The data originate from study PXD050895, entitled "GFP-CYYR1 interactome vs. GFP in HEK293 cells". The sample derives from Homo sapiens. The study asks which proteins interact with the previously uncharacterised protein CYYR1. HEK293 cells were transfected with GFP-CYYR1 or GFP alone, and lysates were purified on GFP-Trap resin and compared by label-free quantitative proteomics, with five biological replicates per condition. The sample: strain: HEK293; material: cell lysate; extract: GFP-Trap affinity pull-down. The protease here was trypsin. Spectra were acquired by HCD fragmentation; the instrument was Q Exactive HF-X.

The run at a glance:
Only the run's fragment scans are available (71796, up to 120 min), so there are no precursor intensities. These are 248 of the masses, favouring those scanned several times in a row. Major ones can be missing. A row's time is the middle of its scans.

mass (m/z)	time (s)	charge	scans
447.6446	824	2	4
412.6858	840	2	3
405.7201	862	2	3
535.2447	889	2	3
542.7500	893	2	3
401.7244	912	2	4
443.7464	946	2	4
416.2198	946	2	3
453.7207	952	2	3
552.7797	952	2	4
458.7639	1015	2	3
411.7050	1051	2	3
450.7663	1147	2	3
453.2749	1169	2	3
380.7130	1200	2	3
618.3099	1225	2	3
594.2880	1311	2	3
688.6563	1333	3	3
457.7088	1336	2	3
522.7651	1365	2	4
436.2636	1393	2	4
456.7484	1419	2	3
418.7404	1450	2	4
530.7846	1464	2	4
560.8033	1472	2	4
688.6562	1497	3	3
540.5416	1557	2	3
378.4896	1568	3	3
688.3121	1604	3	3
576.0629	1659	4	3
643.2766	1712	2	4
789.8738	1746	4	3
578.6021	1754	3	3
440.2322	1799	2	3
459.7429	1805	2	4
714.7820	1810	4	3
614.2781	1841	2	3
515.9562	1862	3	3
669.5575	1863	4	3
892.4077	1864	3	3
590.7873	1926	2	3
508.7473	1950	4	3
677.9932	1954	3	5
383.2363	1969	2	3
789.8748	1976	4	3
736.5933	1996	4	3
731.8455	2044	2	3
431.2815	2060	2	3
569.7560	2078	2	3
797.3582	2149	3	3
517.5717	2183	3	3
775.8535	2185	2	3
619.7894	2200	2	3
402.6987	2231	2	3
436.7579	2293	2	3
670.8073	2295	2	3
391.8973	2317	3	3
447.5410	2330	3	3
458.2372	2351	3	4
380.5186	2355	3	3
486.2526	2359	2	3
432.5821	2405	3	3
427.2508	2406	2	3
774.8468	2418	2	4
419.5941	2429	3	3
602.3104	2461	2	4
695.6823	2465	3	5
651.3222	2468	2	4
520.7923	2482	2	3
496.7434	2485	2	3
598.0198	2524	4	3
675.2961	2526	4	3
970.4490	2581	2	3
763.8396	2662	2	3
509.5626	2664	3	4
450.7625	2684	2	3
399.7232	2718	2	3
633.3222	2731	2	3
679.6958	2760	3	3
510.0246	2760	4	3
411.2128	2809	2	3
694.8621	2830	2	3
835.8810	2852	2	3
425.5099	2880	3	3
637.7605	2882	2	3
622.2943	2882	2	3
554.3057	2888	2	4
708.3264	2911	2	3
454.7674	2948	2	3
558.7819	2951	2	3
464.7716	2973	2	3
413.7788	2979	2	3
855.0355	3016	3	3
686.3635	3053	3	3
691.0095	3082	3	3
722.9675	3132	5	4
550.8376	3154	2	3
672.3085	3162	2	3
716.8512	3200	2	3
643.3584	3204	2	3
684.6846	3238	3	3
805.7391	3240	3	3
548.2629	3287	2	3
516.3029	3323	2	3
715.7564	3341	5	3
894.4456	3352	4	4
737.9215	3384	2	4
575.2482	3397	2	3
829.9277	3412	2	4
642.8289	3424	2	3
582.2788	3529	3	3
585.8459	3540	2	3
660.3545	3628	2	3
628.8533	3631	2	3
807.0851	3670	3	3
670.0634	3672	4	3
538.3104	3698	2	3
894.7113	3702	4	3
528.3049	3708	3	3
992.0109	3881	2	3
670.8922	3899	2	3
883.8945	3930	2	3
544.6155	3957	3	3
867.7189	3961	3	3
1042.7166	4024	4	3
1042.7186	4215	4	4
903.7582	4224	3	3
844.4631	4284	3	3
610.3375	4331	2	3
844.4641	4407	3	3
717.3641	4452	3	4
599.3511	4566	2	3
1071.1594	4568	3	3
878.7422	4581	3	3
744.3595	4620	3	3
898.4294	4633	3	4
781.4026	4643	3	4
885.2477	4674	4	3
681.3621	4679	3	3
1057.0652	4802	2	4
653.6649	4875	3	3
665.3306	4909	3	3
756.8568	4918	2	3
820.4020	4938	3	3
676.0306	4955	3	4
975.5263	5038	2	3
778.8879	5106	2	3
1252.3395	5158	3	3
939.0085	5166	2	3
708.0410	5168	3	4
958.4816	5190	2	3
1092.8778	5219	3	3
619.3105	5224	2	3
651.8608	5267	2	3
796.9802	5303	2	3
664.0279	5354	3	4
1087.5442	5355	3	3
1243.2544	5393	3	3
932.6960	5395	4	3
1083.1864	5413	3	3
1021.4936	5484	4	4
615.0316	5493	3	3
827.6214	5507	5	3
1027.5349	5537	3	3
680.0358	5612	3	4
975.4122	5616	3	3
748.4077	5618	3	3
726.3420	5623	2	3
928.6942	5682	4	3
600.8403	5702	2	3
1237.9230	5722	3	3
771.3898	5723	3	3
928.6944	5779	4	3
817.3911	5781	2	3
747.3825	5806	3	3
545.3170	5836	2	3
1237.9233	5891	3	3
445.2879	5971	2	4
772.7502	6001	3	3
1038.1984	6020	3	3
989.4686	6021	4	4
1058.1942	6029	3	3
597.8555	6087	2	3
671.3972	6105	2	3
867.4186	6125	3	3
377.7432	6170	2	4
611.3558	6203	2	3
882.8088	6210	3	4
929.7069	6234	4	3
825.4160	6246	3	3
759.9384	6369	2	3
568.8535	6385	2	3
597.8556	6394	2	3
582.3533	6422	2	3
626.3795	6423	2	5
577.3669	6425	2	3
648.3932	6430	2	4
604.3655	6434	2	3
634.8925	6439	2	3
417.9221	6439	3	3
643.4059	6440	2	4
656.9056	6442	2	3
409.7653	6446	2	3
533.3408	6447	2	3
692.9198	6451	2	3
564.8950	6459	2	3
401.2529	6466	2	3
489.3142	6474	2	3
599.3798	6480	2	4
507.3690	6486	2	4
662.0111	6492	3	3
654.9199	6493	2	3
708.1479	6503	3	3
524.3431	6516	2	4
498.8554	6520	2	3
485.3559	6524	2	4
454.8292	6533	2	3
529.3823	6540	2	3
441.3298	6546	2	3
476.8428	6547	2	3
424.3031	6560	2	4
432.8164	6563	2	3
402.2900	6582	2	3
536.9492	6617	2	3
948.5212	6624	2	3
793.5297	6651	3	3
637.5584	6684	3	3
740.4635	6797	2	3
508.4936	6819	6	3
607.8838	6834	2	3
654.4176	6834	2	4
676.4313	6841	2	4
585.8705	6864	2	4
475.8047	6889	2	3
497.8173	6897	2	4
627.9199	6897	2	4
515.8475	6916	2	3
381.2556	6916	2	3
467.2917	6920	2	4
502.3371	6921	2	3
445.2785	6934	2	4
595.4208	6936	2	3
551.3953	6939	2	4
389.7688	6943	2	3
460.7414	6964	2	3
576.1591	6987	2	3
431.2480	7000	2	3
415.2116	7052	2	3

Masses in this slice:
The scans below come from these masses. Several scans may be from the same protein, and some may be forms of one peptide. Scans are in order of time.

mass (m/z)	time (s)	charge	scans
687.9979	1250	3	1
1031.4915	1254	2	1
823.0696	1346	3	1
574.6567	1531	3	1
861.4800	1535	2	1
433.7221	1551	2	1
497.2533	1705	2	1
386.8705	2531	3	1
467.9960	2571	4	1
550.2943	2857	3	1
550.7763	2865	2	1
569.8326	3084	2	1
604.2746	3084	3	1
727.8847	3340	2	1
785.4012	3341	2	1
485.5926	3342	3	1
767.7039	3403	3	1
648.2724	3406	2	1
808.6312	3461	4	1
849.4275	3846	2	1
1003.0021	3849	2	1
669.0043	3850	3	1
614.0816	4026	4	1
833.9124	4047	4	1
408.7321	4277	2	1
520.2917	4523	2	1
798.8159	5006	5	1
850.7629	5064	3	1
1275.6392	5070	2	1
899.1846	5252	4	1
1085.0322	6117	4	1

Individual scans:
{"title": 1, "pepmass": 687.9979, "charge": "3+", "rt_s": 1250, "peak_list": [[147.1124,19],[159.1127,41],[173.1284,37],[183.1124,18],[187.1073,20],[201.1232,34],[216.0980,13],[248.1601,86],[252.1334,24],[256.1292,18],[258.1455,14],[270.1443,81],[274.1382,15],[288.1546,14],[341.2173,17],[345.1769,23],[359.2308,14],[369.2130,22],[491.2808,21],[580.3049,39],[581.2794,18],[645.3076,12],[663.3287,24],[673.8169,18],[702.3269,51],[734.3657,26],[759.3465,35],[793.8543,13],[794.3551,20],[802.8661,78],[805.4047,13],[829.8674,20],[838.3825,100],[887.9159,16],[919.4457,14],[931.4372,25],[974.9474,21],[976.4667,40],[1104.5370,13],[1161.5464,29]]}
Putative peptide: LSSVASNGGGAGGAGGGAAGDKDTK (confidence 0.99)
Matched peaks:
* 147.1124 = y1
* 159.1127 = internal SV-CO
* 173.1284 = a2
* 183.1124 = b2-H2O
* 187.1073 = internal SV
* 201.1232 = b2
* 248.1601 = y2
* 256.1292 = internal SSV-H2O
* 258.1455 = internal SVA
* 270.1443 = b3-H2O
* 274.1382 = internal SSV
* 288.1546 = b3
* 345.1769 = y3-H2O
* 369.2130 = b4-H2O
* 491.2808 = y4
* 581.2794 = y14++
* 645.3076 = y16++
* 663.3287 = y6
* 673.8169 = y17++
* 702.3269 = y18++
* 734.3657 = y7
* 759.3465 = y19++
* 793.8543 = y20-H2O++
* 794.3551 = y20-NH3++
* 802.8661 = y20++
* 805.4047 = y8
* 829.8674 = y21-NH3++
* 838.3825 = y21++
* 887.9159 = y22++
* 919.4457 = y10
* 931.4372 = y23++
* 974.9474 = y24++
* 976.4667 = y11
* 1161.5464 = y14

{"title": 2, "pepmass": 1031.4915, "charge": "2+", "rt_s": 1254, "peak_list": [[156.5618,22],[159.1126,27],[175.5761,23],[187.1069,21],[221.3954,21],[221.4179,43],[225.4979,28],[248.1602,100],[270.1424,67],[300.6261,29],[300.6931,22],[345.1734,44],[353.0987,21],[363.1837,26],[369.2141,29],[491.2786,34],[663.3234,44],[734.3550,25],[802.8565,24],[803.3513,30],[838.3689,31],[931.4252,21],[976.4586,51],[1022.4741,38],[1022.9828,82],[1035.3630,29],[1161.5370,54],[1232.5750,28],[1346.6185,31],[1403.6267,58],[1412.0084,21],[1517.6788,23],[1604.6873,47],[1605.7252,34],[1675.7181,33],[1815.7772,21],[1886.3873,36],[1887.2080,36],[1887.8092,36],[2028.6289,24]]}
Same neutral mass as scan 1, in a different charge state and at about the same time. Recurring here: scan 1's y4, y6, y7, y11, y14, y20++, y21++ and y23++.
Putative peptide: LSSVASNGGGAGGAGGGAAGDKDTK (confidence 0.99)
Matched peaks:
* 159.1126 = internal SV-CO
* 187.1069 = internal SV
* 248.1602 = y2
* 270.1424 = b3-H2O
* 345.1734 = y3-H2O
* 363.1837 = y3
* 369.2141 = b4-H2O
* 491.2786 = y4
* 663.3234 = y6
* 734.3550 = y7
* 802.8565 = y20++
* 803.3513 = y20++ M+1
* 838.3689 = y21++
* 931.4252 = y23++
* 976.4586 = y11
* 1022.4741 = precursor-H2O++
* 1022.9828 = precursor-H2O++ M+1
* 1161.5370 = y14
* 1232.5750 = y15
* 1346.6185 = y17
* 1403.6267 = y18
* 1517.6788 = y19

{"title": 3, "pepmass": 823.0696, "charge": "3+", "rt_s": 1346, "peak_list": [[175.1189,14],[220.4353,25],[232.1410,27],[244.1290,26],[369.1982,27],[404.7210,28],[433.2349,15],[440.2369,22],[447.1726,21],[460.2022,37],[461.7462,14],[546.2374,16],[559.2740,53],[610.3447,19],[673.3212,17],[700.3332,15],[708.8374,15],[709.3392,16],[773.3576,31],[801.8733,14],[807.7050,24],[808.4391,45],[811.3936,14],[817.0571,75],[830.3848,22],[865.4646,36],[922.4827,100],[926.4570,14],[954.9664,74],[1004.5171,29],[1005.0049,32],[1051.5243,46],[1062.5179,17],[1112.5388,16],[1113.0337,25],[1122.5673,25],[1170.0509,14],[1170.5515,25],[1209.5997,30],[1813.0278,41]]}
Putative peptide: KDTDVGGGGKGTGGASAEGGPTGLAHGR (confidence 0.99)
Matched peaks:
* 175.1189 = y1
* 232.1410 = y2
* 244.1290 = b2
* 369.1982 = y3
* 404.7210 = y8++
* 433.2349 = y9++
* 440.2369 = y4
* 460.2022 = b4
* 461.7462 = y10++
* 559.2740 = b5
* 610.3447 = y6
* 673.3212 = b7
* 700.3332 = b17-NH3++
* 708.8374 = b17++
* 709.3392 = b17++ M+1
* 773.3576 = b18++
* 801.8733 = b19++
* 808.4391 = y8
* 817.0571 = precursor-H2O+++
* 830.3848 = b20++
* 865.4646 = y9
* 922.4827 = y10
* 926.4570 = y22++
* 954.9664 = y23++
* 1004.5171 = y24++
* 1051.5243 = y11
* 1112.5388 = y26++
* 1113.0337 = y26++ M+1
* 1122.5673 = y12
* 1170.0509 = y27++
* 1170.5515 = b14-NH3
* 1209.5997 = y13

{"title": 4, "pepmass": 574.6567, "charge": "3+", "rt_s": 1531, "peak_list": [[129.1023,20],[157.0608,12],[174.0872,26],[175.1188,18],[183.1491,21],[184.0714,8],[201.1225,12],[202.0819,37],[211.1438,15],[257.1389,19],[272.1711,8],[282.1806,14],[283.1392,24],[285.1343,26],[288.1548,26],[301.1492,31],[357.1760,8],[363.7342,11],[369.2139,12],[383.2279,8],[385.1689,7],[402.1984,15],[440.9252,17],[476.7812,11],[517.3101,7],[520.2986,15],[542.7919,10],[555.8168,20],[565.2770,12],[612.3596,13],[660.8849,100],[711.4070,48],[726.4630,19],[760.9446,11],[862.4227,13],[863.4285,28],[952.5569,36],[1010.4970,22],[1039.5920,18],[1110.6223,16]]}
Putative peptide: NSVTPLASPEPTKKPR (confidence 0.99)
Matched peaks:
* 174.0872 = a2
* 175.1188 = y1
* 183.1491 = internal PL-CO
* 184.0714 = b2-H2O
* 201.1225 = internal VT
* 202.0819 = b2
* 211.1438 = internal PL
* 272.1711 = y2
* 282.1806 = internal PLA
* 283.1392 = b3-H2O
* 288.1548 = internal SVT
* 301.1492 = b3
* 363.7342 = y6++
* 369.2139 = internal PLAS
* 383.2279 = internal TPLA
* 385.1689 = b4-NH3
* 402.1984 = b4
* 476.7812 = y8++
* 520.2986 = y9++
* 555.8168 = y10++
* 612.3596 = y11++
* 660.8849 = y12++
* 711.4070 = y13++
* 726.4630 = y6
* 760.9446 = y14++
* 952.5569 = y8
* 1039.5920 = y9
* 1110.6223 = y10

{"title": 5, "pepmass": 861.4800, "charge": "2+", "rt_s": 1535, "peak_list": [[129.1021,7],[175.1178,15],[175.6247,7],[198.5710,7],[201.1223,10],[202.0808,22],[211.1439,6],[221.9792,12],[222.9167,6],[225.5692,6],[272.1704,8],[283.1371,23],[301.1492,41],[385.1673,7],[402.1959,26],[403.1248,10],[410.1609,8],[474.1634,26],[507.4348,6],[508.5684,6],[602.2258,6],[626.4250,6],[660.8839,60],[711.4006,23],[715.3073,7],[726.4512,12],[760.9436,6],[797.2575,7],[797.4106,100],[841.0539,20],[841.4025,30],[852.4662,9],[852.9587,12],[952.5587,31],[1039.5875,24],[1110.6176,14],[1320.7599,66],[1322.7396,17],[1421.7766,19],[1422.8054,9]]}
The same neutral mass as scan 4, in a different charge state and at about the same time. Shared peaks include scan 4's y2, y6, y8, y9, y10, y12++, y13++ and y14++.
Putative peptide: NSVTPLASPEPTKKPR (confidence 0.99)
Matched peaks:
* 175.1178 = y1
* 201.1223 = internal VT
* 202.0808 = b2
* 211.1439 = internal PL
* 272.1704 = y2
* 283.1371 = b3-H2O
* 301.1492 = b3
* 385.1673 = b4-NH3
* 402.1959 = b4
* 660.8839 = y12++
* 711.4006 = y13++
* 726.4512 = y6
* 760.9436 = y14++
* 852.4662 = precursor-H2O++
* 852.9587 = precursor-NH3++
* 952.5587 = y8
* 1039.5875 = y9
* 1110.6176 = y10
* 1320.7599 = y12

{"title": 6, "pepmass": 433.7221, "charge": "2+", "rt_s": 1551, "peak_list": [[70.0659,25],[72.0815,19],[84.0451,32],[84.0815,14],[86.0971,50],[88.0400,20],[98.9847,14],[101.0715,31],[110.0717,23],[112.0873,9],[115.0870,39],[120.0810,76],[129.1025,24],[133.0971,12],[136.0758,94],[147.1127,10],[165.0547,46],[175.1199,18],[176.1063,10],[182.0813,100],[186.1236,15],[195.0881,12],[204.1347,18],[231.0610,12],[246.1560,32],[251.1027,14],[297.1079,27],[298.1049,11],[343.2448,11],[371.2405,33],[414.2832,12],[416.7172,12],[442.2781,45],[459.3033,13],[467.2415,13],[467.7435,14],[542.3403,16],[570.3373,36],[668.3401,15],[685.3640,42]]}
Putative peptide: RTIAQDY (confidence 0.95)
Matched peaks:
* 84.0451 = imm(Q-NH3)
* 86.0971 = imm(L/I)
* 88.0400 = imm(D)
* 101.0715 = imm(Q)
* 112.0873 = imm(R-NH3)
* 136.0758 = imm(Y)
* 182.0813 = y1
* 297.1079 = y2
* 343.2448 = a3
* 371.2405 = b3
* 414.2832 = a4
* 442.2781 = b4
* 542.3403 = a5
* 570.3373 = b5
* 668.3401 = b6-NH3
* 685.3640 = b6

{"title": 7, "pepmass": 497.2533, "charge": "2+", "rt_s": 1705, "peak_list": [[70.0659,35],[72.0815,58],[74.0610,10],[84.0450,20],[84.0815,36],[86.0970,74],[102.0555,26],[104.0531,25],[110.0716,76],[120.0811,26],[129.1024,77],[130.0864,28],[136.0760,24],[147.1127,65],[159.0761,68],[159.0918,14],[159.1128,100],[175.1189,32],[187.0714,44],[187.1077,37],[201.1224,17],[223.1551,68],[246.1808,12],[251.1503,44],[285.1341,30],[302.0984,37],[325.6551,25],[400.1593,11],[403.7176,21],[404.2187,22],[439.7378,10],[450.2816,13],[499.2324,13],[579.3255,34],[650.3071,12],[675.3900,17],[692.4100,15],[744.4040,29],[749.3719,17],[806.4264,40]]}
Putative peptide: DADIEFRK (confidence 0.99)
Matched peaks:
* 84.0450 = imm(E-H2O)
* 84.0815 = imm(K-NH3)
* 86.0970 = imm(L/I)
* 102.0555 = imm(E)
* 120.0811 = imm(F)
* 129.1024 = y1-H2O
* 130.0864 = y1-NH3
* 147.1127 = y1
* 159.0761 = a2
* 187.0714 = b2
* 302.0984 = b3
* 404.2187 = y6++
* 439.7378 = y7++
* 450.2816 = y3
* 579.3255 = y4
* 692.4100 = y5

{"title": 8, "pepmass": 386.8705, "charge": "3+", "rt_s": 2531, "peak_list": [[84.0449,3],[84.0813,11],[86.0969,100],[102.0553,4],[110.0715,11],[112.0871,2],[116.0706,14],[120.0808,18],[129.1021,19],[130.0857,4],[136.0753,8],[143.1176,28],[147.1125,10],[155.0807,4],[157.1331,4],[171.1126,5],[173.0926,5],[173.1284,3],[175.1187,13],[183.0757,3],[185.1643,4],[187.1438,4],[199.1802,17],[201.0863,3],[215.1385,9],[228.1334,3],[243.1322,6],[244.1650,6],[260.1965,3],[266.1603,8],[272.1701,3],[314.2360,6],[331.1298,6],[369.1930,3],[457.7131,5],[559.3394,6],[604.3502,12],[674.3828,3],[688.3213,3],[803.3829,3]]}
Putative peptide: LLEACTFHKP (confidence 0.90)
Matched peaks:
* 84.0449 = imm(E-H2O)
* 84.0813 = imm(K-NH3)
* 86.0969 = imm(L/I)
* 102.0553 = imm(E)
* 110.0715 = imm(H)
* 116.0706 = y1
* 120.0808 = imm(F)
* 173.0926 = internal EA-CO
* 183.0757 = internal EA-H2O
* 199.1802 = a2
* 201.0863 = internal EA
* 215.1385 = internal LE-CO
* 243.1322 = internal LE
* 244.1650 = y2
* 266.1603 = internal HK
* 457.7131 = y8-H2O++
* 803.3829 = y7

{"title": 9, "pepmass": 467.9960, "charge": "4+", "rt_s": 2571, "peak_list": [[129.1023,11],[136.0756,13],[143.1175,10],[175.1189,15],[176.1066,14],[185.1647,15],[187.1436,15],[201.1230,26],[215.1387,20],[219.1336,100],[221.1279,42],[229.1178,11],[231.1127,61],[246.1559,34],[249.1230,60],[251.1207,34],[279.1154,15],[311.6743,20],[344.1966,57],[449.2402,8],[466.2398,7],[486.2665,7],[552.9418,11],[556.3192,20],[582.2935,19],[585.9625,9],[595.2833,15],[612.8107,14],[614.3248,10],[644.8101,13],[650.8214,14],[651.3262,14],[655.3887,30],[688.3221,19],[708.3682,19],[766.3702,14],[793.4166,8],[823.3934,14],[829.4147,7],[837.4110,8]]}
Putative peptide: IVDLQHTEVPDAYRGR (confidence 0.90)
Matched peaks:
* 136.0756 = imm(Y)
* 175.1189 = y1
* 185.1647 = a2
* 311.6743 = y5++
* 552.9418 = y14+++
* 582.2935 = y10++
* 585.9625 = y15+++
* 650.8214 = y11++
* 651.3262 = b12-NH3++

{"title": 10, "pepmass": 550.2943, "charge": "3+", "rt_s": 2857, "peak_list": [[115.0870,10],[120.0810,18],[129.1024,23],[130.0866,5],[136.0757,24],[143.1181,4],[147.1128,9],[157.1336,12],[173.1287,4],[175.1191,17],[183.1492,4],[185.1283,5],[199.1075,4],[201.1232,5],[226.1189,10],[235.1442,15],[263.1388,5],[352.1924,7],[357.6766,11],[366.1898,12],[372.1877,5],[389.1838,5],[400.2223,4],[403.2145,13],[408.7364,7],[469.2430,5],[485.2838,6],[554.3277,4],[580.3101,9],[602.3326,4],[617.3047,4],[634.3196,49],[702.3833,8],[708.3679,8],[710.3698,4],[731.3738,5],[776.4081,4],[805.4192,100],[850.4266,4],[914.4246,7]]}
Putative peptide: YVKENPLPQYLER (confidence 0.99)
Matched peaks:
* 136.0757 = imm(Y)
* 175.1191 = y1
* 226.1189 = internal PQ
* 235.1442 = a2
* 263.1388 = b2
* 357.6766 = b6-NH3++
* 366.1898 = b6++
* 372.1877 = internal KEN
* 389.1838 = internal PQY
* 400.2223 = y3-NH3
* 403.2145 = y6++
* 469.2430 = internal KENP
* 580.3101 = y4
* 634.3196 = b5
* 708.3679 = y5
* 731.3738 = b6
* 805.4192 = y6

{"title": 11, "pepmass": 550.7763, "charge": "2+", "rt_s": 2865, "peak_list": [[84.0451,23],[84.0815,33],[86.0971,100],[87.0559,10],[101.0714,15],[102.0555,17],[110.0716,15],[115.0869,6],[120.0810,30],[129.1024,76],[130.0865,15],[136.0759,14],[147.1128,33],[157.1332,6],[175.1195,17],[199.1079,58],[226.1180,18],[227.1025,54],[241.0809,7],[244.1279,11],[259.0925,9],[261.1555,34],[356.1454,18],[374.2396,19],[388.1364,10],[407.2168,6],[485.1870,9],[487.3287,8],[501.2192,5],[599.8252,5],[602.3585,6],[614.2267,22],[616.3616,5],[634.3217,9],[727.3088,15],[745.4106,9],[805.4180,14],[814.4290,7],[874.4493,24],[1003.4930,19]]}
Putative peptide: PEEINIEEK (confidence 0.40); EPEINIEEK (confidence 0.30); another sequence or form (confidence 0.30)
The peaks leave doubt about the order of one residue pair.
Matched peaks for the first candidate:
* 84.0451 = imm(E-H2O)
* 84.0815 = imm(K-NH3)
* 86.0971 = imm(L/I)
* 87.0559 = imm(N)
* 102.0555 = imm(E)
* 129.1024 = y1-H2O
* 130.0865 = y1-NH3
* 147.1128 = y1
* 199.1079 = a2
* 227.1025 = b2
* 241.0809 = internal EE-H2O
* 259.0925 = internal EE
* 356.1454 = b3
* 745.4106 = y6
* 874.4493 = y7
* 1003.4930 = y8

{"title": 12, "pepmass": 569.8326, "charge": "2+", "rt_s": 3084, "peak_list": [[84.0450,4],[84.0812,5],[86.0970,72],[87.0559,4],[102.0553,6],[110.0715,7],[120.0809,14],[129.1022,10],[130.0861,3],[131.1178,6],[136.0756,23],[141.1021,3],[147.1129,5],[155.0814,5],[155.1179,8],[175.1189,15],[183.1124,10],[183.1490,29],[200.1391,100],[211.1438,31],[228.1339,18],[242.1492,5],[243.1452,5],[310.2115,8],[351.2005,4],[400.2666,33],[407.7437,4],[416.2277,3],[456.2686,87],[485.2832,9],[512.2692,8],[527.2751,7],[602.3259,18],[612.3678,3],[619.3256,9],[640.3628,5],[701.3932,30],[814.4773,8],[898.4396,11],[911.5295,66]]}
Putative peptide: NIPLVSDPKR (confidence 0.99)
Matched peaks:
* 84.0812 = imm(K-NH3)
* 86.0970 = imm(L/I)
* 87.0559 = a1
* 175.1189 = y1
* 183.1490 = internal IP-CO
* 200.1391 = a2
* 211.1438 = internal IP
* 228.1339 = b2
* 310.2115 = internal PLV
* 351.2005 = y6++
* 400.2666 = y3
* 407.7437 = y7++
* 456.2686 = y8++
* 512.2692 = internal PLVSD
* 602.3259 = y5
* 701.3932 = y6
* 814.4773 = y7
* 911.5295 = y8

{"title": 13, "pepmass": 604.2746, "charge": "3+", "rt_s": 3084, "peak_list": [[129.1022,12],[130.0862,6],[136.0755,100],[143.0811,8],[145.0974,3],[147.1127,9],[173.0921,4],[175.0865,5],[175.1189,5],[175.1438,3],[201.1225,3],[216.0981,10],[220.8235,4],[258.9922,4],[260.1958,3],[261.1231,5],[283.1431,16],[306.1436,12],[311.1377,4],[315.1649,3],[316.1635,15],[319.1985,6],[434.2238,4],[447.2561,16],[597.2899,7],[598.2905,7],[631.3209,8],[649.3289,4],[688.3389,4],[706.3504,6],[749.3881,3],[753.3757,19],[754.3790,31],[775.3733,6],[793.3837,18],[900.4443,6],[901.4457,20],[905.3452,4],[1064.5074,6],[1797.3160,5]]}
Putative peptide: no reliable match
Some peaks fit a peptide that may have been co-isolated: AAYFGVYDTAK, 2+, precursor 603.30. Ions: b2 143.0811, y1 147.1127, b3 306.1436, y3 319.1985, y4 434.2238, y5 597.2899, y7 753.3757, y8 900.4443

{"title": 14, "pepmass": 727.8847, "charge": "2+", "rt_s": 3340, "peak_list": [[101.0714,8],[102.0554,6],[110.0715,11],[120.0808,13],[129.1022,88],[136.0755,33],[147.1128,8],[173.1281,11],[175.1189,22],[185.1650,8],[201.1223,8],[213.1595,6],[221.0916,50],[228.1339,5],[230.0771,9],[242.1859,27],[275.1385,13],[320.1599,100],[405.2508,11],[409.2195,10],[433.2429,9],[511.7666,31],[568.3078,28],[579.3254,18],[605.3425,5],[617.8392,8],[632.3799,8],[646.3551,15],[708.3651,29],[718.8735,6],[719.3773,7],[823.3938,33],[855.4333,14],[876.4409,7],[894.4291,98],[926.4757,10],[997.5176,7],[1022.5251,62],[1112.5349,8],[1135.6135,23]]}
Putative peptide: YGVLKADEGISFR (confidence 0.99)
Matched peaks:
* 102.0554 = imm(E)
* 120.0808 = imm(F)
* 136.0755 = imm(Y)
* 173.1281 = internal IS-CO
* 175.1189 = y1
* 185.1650 = internal VL-CO
* 201.1223 = internal IS
* 213.1595 = internal VL
* 221.0916 = b2
* 242.1859 = internal LK
* 320.1599 = b3
* 405.2508 = a4
* 409.2195 = y3
* 433.2429 = b4
* 511.7666 = y9++
* 568.3078 = y10++
* 579.3254 = y5
* 617.8392 = y11++
* 632.3799 = b6
* 646.3551 = y12++
* 708.3651 = y6
* 718.8735 = precursor-H2O++
* 719.3773 = precursor-NH3++
* 823.3938 = y7
* 876.4409 = b8
* 894.4291 = y8
* 1022.5251 = y9
* 1135.6135 = y10

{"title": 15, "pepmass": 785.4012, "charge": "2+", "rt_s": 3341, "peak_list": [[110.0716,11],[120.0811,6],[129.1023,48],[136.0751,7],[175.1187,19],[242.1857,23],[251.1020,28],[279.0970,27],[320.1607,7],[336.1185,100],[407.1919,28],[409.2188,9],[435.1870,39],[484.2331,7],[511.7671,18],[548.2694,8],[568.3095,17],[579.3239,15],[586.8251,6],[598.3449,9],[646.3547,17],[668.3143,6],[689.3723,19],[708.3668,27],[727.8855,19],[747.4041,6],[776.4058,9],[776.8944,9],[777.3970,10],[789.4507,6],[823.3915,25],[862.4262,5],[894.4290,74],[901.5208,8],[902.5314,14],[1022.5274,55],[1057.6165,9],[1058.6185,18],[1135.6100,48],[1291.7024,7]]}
Against scan 14, this peptide measures about 115.03 Da heavier. The peaks in common include that scan's y6, y7, y8, y9, y9++, y10, y10++ and y12++. Shifted by that mass: that scan's b2 to 336.1185 (b3 here), b3 to 435.1870 (b4 here), b4 to 548.2694 (b5 here), b6 to 747.4041 (b7 here).
Putative peptide: DYGVLKADEGISFR (confidence 0.99)
Matched peaks:
* 120.0811 = imm(F)
* 136.0751 = imm(Y)
* 175.1187 = y1
* 242.1857 = internal LK
* 251.1020 = a2
* 279.0970 = b2
* 320.1607 = internal YGV
* 336.1185 = b3
* 407.1919 = a4
* 409.2188 = y3
* 435.1870 = b4
* 511.7671 = y9++
* 548.2694 = b5
* 568.3095 = y10++
* 579.3239 = y5
* 646.3547 = y12++
* 708.3668 = y6
* 727.8855 = y13++
* 747.4041 = b7
* 823.3915 = y7
* 862.4262 = b8
* 894.4290 = y8
* 1022.5274 = y9
* 1135.6100 = y10
* 1291.7024 = y12

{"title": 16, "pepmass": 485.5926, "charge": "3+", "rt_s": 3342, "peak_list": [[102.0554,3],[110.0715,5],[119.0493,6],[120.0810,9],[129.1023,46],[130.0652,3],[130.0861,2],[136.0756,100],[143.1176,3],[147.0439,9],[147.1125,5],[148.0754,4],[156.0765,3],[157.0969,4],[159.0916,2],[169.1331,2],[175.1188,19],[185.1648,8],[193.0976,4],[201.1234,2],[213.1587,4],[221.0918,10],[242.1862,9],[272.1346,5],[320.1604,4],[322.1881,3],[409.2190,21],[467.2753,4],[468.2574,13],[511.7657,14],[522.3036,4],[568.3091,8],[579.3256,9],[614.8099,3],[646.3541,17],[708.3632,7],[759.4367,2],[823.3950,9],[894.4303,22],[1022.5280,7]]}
Same neutral mass as scan 14, in a different charge state and at about the same time. Recurring here: that scan's y5, y6, y7, y8, y9, y9++, y10++ and y12++.
Putative peptide: YGVLKADEGISFR (confidence 0.99)
Matched peaks:
* 102.0554 = imm(E)
* 120.0810 = imm(F)
* 129.1023 = internal GV-CO
* 136.0756 = imm(Y)
* 157.0969 = internal GV
* 175.1188 = y1
* 185.1648 = internal VL-CO
* 193.0976 = a2
* 201.1234 = internal IS
* 213.1587 = internal VL
* 221.0918 = b2
* 242.1862 = internal LK
* 320.1604 = b3
* 322.1881 = y2
* 409.2190 = y3
* 511.7657 = y9++
* 522.3036 = y4
* 568.3091 = y10++
* 579.3256 = y5
* 646.3541 = y12++
* 708.3632 = y6
* 823.3950 = y7
* 894.4303 = y8
* 1022.5280 = y9

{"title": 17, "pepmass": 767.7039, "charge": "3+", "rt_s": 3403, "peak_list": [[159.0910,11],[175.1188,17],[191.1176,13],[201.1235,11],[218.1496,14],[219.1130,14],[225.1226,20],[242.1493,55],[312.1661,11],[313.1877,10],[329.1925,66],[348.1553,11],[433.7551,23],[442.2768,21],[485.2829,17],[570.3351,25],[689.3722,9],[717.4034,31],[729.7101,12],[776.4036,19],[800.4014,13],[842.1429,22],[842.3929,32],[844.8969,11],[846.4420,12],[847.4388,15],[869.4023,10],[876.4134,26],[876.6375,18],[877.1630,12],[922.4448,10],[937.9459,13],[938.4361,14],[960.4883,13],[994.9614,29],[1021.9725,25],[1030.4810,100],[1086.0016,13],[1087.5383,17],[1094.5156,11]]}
Putative peptide: LQANWNRAEEENEFQIPGR (confidence 0.99)
Matched peaks:
* 159.0910 = imm(W)
* 175.1188 = y1
* 225.1226 = b2-NH3
* 242.1493 = b2
* 312.1661 = y3-NH3
* 313.1877 = b3
* 329.1925 = y3
* 442.2768 = y4
* 570.3351 = y5
* 717.4034 = y6
* 844.8969 = y14++
* 846.4420 = y7
* 937.9459 = y15++
* 960.4883 = y8
* 994.9614 = y16++
* 1021.9725 = y17-NH3++
* 1030.4810 = y17++
* 1086.0016 = y18-NH3++
* 1094.5156 = y18++

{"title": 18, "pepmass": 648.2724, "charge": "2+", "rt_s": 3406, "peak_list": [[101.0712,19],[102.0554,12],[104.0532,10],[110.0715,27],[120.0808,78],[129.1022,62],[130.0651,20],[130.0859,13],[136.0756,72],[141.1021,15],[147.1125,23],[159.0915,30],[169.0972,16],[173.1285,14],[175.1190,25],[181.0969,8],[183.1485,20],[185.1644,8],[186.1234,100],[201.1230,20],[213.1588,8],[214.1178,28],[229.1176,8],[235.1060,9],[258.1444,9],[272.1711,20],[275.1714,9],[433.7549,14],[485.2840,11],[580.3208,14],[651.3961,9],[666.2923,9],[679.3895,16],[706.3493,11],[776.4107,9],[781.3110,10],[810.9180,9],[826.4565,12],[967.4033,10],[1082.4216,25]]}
Putative peptide: NVDWDMMEQK (confidence 0.99)
Matched peaks:
* 101.0712 = imm(Q)
* 102.0554 = imm(E)
* 104.0532 = imm(M)
* 129.1022 = y1-H2O
* 130.0859 = y1-NH3
* 147.1125 = y1
* 159.0915 = imm(W)
* 186.1234 = a2
* 214.1178 = b2
* 258.1444 = y2-NH3
* 275.1714 = y2
* 666.2923 = y5
* 781.3110 = y6
* 967.4033 = y7
* 1082.4216 = y8

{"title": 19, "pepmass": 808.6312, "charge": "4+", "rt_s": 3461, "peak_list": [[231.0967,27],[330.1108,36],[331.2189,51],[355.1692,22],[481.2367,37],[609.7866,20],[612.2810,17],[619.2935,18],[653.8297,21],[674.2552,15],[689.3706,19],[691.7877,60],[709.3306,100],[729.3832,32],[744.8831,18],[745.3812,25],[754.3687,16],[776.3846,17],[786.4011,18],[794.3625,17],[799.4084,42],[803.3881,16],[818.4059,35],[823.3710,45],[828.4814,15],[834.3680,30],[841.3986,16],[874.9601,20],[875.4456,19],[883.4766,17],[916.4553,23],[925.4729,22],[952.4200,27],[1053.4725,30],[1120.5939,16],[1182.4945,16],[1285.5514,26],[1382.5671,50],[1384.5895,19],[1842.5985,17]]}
Putative peptide: IKETKEVYEGEVTELTPCETENPMGGYGK (confidence 0.90)
Matched peaks:
* 231.0967 = internal ET
* 330.1108 = internal PCE
* 355.1692 = y7++
* 481.2367 = y5
* 612.2810 = y6
* 653.8297 = b11++
* 691.7877 = y13++
* 709.3306 = y7
* 744.8831 = b13-H2O++
* 745.3812 = b13-NH3++
* 818.4059 = b14++
* 823.3710 = y8
* 828.4814 = b7
* 874.9601 = b15++
* 916.4553 = b16-H2O++
* 925.4729 = b16++
* 952.4200 = y9
* 1053.4725 = y10
* 1120.5939 = b9
* 1182.4945 = y11
* 1382.5671 = y13

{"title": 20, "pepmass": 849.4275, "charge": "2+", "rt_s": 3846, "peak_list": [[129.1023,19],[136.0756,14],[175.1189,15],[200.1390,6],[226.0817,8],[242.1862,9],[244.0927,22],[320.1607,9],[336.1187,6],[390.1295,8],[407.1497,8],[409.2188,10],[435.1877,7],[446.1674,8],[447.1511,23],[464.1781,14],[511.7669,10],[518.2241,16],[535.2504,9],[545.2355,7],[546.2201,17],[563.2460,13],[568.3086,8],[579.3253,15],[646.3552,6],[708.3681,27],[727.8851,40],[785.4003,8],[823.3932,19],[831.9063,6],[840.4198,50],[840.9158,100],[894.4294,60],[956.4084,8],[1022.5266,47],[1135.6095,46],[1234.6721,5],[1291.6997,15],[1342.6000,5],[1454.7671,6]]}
Relative to scan 15, the neutral mass is about 128.05 Da heavier. Shared peaks include that scan's y8, y9, y9++, y10, y10++, y12, y12++ and y13++. Moved by the same mass: scan 15's b3 to 464.1781 (b4 here), b4 to 563.2460 (b5 here).
Putative peptide: QDYGVLKADEGISFR (confidence 0.99)
Matched peaks:
* 136.0756 = imm(Y)
* 175.1189 = y1
* 200.1390 = internal KA
* 226.0817 = b2-H2O
* 242.1862 = internal LK
* 244.0927 = b2
* 320.1607 = internal YGV
* 336.1187 = internal DYG
* 390.1295 = b3-NH3
* 409.2188 = y3
* 435.1877 = internal DYGV
* 446.1674 = b4-H2O
* 447.1511 = b4-NH3
* 464.1781 = b4
* 511.7669 = y9++
* 535.2504 = a5
* 545.2355 = b5-H2O
* 546.2201 = b5-NH3
* 563.2460 = b5
* 568.3086 = y10++
* 579.3253 = y5
* 646.3552 = y12++
* 708.3681 = y6
* 727.8851 = y13++
* 785.4003 = y14++
* 823.3932 = y7
* 840.4198 = precursor-H2O++
* 840.9158 = precursor-NH3++
* 894.4294 = y8
* 1022.5266 = y9
* 1135.6095 = y10
* 1234.6721 = y11
* 1291.6997 = y12
* 1454.7671 = y13

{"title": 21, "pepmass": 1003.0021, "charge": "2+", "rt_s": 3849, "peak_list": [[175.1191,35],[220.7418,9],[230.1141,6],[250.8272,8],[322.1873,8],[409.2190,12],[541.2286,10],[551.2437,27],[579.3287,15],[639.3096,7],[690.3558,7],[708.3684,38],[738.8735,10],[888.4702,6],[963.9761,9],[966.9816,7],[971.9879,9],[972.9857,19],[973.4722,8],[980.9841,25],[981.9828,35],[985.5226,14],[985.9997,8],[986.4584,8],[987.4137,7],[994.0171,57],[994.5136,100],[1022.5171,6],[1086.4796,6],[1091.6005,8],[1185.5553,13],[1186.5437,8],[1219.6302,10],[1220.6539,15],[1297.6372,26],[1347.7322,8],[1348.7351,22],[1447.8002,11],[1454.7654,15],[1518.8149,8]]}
Putative peptide: TIAQDYGVLKADEGISFR with a sodium ion in place of a proton (+21.982 Da) (unlocalised) (confidence 0.40); another sequence or form (confidence 0.60)
Matched peaks:
* 175.1191 = y1
* 322.1873 = y2
* 409.2190 = y3
* 551.2437 = b5
* 579.3287 = y5
* 690.3558 = y6-H2O
* 708.3684 = y6
* 1022.5171 = y9
* 1297.6372 = b12
* 1454.7654 = y13

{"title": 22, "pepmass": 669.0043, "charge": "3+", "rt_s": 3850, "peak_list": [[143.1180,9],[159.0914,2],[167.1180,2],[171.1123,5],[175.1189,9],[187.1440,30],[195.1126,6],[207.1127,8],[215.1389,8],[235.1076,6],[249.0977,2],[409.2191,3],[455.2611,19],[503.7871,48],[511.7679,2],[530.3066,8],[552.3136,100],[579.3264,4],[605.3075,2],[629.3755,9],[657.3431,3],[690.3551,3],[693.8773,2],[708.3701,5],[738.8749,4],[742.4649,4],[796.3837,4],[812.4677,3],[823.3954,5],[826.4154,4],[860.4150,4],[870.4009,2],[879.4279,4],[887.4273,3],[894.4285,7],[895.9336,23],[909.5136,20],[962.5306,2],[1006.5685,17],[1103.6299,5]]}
Putative peptide: none found

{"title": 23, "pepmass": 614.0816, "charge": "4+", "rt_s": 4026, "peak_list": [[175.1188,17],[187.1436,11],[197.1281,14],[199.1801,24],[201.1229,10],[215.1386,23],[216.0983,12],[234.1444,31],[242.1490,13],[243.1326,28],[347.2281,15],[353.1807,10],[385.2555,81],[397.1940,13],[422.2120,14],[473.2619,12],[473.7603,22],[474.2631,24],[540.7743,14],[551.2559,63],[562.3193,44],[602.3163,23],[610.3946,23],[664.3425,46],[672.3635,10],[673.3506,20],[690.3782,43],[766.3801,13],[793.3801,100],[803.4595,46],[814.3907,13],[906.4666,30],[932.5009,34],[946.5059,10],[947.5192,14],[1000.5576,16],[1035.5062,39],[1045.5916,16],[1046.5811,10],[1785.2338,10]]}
Putative peptide: KSPLALLAQTCSQIGKPDPSPSSK (confidence 0.90)
Matched peaks:
* 234.1444 = y2
* 602.3163 = y6
* 610.3946 = b6
* 664.3425 = y13++
* 766.3801 = y15++
* 814.3907 = y8

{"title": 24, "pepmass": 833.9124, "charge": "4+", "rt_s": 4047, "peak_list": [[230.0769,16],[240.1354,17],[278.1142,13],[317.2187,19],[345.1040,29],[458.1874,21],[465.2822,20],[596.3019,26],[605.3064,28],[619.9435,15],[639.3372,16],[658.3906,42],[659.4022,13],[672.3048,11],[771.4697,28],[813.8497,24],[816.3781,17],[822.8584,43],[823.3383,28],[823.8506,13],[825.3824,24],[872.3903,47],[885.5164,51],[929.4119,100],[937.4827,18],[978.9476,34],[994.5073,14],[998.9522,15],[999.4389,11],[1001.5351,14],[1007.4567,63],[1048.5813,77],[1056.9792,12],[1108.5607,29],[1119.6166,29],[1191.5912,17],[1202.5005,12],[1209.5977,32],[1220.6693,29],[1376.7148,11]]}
Putative peptide: YGYNAGEATHHAVDSAVNVGVTAYNINNIGIK (confidence 0.90)
Matched peaks:
* 278.1142 = internal YN
* 317.2187 = y3
* 619.9435 = b18+++
* 658.3906 = y6
* 771.4697 = y7
* 813.8497 = b16-H2O++
* 822.8584 = b16++
* 872.3903 = b17++
* 885.5164 = y8
* 929.4119 = b18++
* 978.9476 = b19++
* 998.9522 = b20-NH3++
* 1007.4567 = b20++
* 1048.5813 = y9
* 1119.6166 = y10
* 1220.6693 = y11

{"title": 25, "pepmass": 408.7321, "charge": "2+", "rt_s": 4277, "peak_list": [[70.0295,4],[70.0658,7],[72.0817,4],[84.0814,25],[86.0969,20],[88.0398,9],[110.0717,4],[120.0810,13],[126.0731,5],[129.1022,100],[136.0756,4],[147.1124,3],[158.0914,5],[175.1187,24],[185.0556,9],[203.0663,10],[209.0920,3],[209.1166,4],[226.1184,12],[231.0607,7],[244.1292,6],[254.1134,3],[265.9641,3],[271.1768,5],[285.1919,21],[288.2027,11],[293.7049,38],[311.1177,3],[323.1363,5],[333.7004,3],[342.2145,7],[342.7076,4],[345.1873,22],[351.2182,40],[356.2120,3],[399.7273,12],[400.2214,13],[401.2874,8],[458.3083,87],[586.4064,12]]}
Putative peptide: DDKGILR (confidence 0.99)
Matched peaks:
* 84.0814 = imm(K-NH3)
* 86.0969 = imm(L/I)
* 88.0398 = a1
* 158.0914 = y1-NH3
* 175.1187 = y1
* 203.0663 = a2
* 231.0607 = b2
* 244.1292 = internal DK
* 271.1768 = y2-NH3
* 285.1919 = y5-NH3++
* 288.2027 = y2
* 293.7049 = y5++
* 342.2145 = y6-H2O++
* 342.7076 = y6-NH3++
* 351.2182 = y6++
* 399.7273 = precursor-H2O++
* 400.2214 = precursor-NH3++
* 401.2874 = y3
* 458.3083 = y4
* 586.4064 = y5

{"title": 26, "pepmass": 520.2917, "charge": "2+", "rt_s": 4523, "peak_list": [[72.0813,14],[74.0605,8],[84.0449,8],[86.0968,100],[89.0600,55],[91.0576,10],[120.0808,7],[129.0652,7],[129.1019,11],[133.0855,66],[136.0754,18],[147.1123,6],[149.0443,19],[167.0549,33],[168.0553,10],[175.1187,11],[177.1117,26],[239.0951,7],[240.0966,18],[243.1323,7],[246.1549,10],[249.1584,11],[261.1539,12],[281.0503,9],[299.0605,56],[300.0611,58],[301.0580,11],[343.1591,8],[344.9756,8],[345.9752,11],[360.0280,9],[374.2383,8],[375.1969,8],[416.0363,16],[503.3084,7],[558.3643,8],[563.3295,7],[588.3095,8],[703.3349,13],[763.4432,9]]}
Putative peptide: [Gln->pyro-Glu]-QQLEALLNK (confidence 0.99)
Matched peaks:
* 84.0449 = a1
* 86.0968 = imm(L/I)
* 129.1019 = y1-H2O
* 147.1123 = y1
* 240.0966 = b2
* 261.1539 = y2
* 374.2383 = y3
* 558.3643 = y5

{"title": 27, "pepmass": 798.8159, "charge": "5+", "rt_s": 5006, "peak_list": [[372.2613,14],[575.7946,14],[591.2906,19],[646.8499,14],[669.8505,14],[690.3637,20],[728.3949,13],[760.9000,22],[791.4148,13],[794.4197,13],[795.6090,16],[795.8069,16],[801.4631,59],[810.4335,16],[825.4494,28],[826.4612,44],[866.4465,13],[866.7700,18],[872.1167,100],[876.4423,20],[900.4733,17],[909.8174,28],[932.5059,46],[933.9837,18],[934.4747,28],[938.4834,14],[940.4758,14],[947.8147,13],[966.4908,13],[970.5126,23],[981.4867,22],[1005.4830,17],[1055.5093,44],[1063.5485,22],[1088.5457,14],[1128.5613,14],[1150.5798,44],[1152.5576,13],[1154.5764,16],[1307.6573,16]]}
Putative peptide: KEIIQDVTLHDLDVANARPQGGQDILSMMGQLMKPK (confidence 0.90)
Matched peaks:
* 372.2613 = y3
* 575.7946 = y10++
* 646.8499 = b11++
* 760.9000 = b13++
* 801.4631 = y7
* 810.4335 = b14++
* 826.4612 = b7
* 872.1167 = b24+++
* 909.8174 = b25+++
* 932.5059 = y8
* 938.4834 = b17++
* 1063.5485 = y9
* 1088.5457 = y30+++
* 1150.5798 = y10
* 1307.6573 = b24++
Further peaks fit a co-eluting peptide: TVQVVPHITDAVQEWVMNQAK, 3+, precursor 798.41. Ions: y5 591.2906, y6 690.3637, y7 876.4423, y8 1005.4830

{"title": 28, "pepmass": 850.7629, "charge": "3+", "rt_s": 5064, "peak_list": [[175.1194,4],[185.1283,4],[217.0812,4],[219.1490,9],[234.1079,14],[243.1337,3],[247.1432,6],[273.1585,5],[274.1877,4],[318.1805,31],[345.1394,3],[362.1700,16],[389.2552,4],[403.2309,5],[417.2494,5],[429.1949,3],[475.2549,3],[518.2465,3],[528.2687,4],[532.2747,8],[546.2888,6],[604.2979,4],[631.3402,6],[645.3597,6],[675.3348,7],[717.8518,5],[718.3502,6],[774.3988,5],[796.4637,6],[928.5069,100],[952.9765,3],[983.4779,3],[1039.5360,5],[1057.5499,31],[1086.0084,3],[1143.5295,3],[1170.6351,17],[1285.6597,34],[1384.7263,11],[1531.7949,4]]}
Putative peptide: AILEFAEKEGMVSSGQNLLAVESQ (confidence 0.60); another sequence or form (confidence 0.40)
Matched peaks:
* 185.1283 = b2
* 217.0812 = y2-NH3
* 234.1079 = y2
* 345.1394 = y3-H2O
* 645.3597 = b6
* 774.3988 = b7
* 952.9765 = b18++
Further peaks fit a co-eluting peptide: AVFVDLEPTVIDEVR, 2+, precursor 851.46. Ions: y1 175.1194, y2 274.1877, b3 318.1805, y3 403.2309, b4 417.2494, b5 532.2747, y5 631.3402, y8 928.5069, y9 1057.5499, y10 1170.6351, y11 1285.6597, y12 1384.7263, y13 1531.7949

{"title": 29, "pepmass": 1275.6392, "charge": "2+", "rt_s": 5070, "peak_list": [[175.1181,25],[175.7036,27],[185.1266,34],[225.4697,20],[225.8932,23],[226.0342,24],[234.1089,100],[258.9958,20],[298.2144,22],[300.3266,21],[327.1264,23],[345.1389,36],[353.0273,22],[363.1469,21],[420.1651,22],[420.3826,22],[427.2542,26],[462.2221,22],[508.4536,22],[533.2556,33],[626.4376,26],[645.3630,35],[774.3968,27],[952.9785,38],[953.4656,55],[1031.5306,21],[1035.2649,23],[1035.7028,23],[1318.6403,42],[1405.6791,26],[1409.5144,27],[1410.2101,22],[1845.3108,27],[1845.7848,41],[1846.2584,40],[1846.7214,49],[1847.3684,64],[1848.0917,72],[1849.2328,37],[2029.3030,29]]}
Putative peptide: AILEFAEKEGMVSSGQNLLAVESQ (confidence 0.99)
Matched peaks:
* 185.1266 = b2
* 234.1089 = y2
* 298.2144 = b3
* 345.1389 = y3-H2O
* 363.1469 = y3
* 427.2542 = b4
* 462.2221 = y4
* 533.2556 = y5
* 645.3630 = b6
* 774.3968 = b7
* 952.9785 = b18++
* 953.4656 = y18++
* 1031.5306 = b9
* 1405.6791 = b13

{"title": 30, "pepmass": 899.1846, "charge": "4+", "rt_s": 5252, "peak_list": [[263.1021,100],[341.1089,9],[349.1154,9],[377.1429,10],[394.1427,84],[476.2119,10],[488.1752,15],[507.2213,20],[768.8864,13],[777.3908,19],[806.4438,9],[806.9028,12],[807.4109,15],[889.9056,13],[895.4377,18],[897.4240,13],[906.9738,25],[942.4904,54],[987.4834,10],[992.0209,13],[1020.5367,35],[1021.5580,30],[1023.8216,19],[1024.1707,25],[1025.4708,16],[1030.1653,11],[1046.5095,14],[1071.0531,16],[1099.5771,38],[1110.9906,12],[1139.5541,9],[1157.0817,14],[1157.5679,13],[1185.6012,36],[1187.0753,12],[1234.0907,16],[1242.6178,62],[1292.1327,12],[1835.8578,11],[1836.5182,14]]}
Putative peptide: DFMIQGGDFVNGDGTGVASIYRGPFADENFKLR (confidence 0.90)
Matched peaks:
* 263.1021 = b2
* 377.1429 = internal GGDF
* 394.1427 = b3
* 476.2119 = internal DFVN
* 507.2213 = b4
* 806.4438 = y6
* 806.9028 = y13++
* 807.4109 = y13++ M+1
* 906.9738 = y15++
* 942.4904 = y16++
* 992.0209 = y17++
* 1020.5367 = y18++
* 1071.0531 = y19++
* 1099.5771 = y20++
* 1157.0817 = y21++
* 1185.6012 = y22++
* 1234.0907 = y23-NH3++
* 1242.6178 = y23++
* 1292.1327 = y24++

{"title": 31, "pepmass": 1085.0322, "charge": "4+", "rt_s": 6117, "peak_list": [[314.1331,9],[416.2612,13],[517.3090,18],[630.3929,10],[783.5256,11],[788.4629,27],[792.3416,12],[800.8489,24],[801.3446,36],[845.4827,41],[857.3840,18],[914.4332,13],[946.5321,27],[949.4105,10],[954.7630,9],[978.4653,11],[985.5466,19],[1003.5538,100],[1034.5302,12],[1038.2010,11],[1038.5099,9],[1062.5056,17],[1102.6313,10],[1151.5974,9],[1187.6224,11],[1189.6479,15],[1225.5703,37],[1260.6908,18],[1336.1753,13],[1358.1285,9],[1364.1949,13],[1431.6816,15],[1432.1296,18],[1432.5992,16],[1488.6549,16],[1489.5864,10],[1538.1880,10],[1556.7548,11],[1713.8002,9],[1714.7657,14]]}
Putative peptide: KSDLFQDDLYPDTAGPEAALEAEEWFEGKNADPILISLK picked at isotope +1 (confidence 0.30); KSDLFQDDLYPDTAGPEAALEAEEWFEGKN[Deamidated]ADPILISLK (confidence 0.15); another sequence or form (confidence 0.55)
The extra dalton could be deamidation or an isotope peak.
Matched peaks for the first candidate:
* 314.1331 = b3-NH3
* 783.5256 = y7
* 949.4105 = b8
* 1062.5056 = b9
* 1151.5974 = y20++
* 1225.5703 = b10
* 1364.1949 = y25++

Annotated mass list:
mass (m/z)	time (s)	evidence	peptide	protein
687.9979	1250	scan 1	LSSVASNGGGAGGAGGGAAGDKDTK	ZNF503
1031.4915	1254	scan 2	LSSVASNGGGAGGAGGGAAGDKDTK	ZNF503
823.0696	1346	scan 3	KDTDVGGGGKGTGGASAEGGPTGLAHGR	ZNF503
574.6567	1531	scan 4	NSVTPLASPEPTKKPR	PFKFB3
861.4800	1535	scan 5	NSVTPLASPEPTKKPR	PFKFB3
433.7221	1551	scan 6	RTIAQDY	PRDX1
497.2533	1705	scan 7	DADIEFRK	PARG
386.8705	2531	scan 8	LLEACTFHKP	TF of Bos taurus, a contaminant
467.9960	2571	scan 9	IVDLQHTEVPDAYRGR	NATD1
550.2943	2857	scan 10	YVKENPLPQYLER	NATD1
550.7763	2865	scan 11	PEEINIEEK (only a guess)	-
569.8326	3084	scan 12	NIPLVSDPKR	PRDX1
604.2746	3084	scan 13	not assigned	-
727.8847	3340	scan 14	YGVLKADEGISFR	PRDX1
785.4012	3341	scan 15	DYGVLKADEGISFR	PRDX1
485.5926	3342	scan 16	YGVLKADEGISFR	PRDX1
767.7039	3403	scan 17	LQANWNRAEEENEFQIPGR	SPART
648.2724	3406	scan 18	NVDWDMMEQK	PRKCI
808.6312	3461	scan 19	IKETKEVYEGEVTELTPCETENPMGGYGK	RUVBL1
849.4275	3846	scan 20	QDYGVLKADEGISFR	PRDX1
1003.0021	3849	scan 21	TIAQDYGVLKADEGISFR with a sodium ion in place of a proton (+21.982 Da); the site is not settled (only a guess)	PRDX1, if the peptide is right
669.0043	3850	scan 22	not assigned	-
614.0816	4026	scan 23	KSPLALLAQTCSQIGKPDPSPSSK	ZNF503
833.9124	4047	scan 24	YGYNAGEATHHAVDSAVNVGVTAYNINNIGIK	SPART
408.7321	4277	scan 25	DDKGILR	PRDX1 (or a close relative)
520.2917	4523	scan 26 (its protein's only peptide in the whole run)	[Gln->pyro-Glu]-QQLEALLNK	NAA38 (rests on one peptide)
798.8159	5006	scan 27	KEIIQDVTLHDLDVANARPQGGQDILSMMGQLMKPK	RUVBL1
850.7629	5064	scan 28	AILEFAEKEGMVSSGQNLLAVESQ (uncertain)	PTPN9, if the peptide is right
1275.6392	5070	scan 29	AILEFAEKEGMVSSGQNLLAVESQ	PTPN9
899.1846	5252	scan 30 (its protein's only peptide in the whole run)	DFMIQGGDFVNGDGTGVASIYRGPFADENFKLR	PPIH (rests on one peptide)
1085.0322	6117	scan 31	KSDLFQDDLYPDTAGPEAALEAEEWFEGKNADPILISLK picked at isotope +1 (only a guess)	CORO1C, if the peptide is right

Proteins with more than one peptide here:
- Scans 1, 2, 3 and 23: 3 peptides of Zinc finger protein 503 (ZNF503, Q96F45). These scans cover residues 110-158 and 256-283 of its 646 residues.
- Scans 6, 12, 14, 15, 16, 20 and 25: 6 peptides of Peroxiredoxin-1 (PRDX1, Q06830). These scans cover residues 101-128 and 134-140 of its 199 residues. 1 of the peptides could also come from a close relative. Scan 21 may belong here too.
- Scans 9 and 10: 2 peptides of Protein NATD1 (NATD1, Q8N6N6). These scans cover residues 52-67 and 98-110 of its 113 residues.
- Scans 17 and 24: 2 peptides of Spartin (SPART, Q8N0X7). These scans cover residues 335-353 and 579-610 of its 666 residues.
- Scans 19 and 27: 2 peptides of RuvB-like 1 (RUVBL1, Q9Y265). These scans cover residues 124-152 and 232-267 of its 456 residues.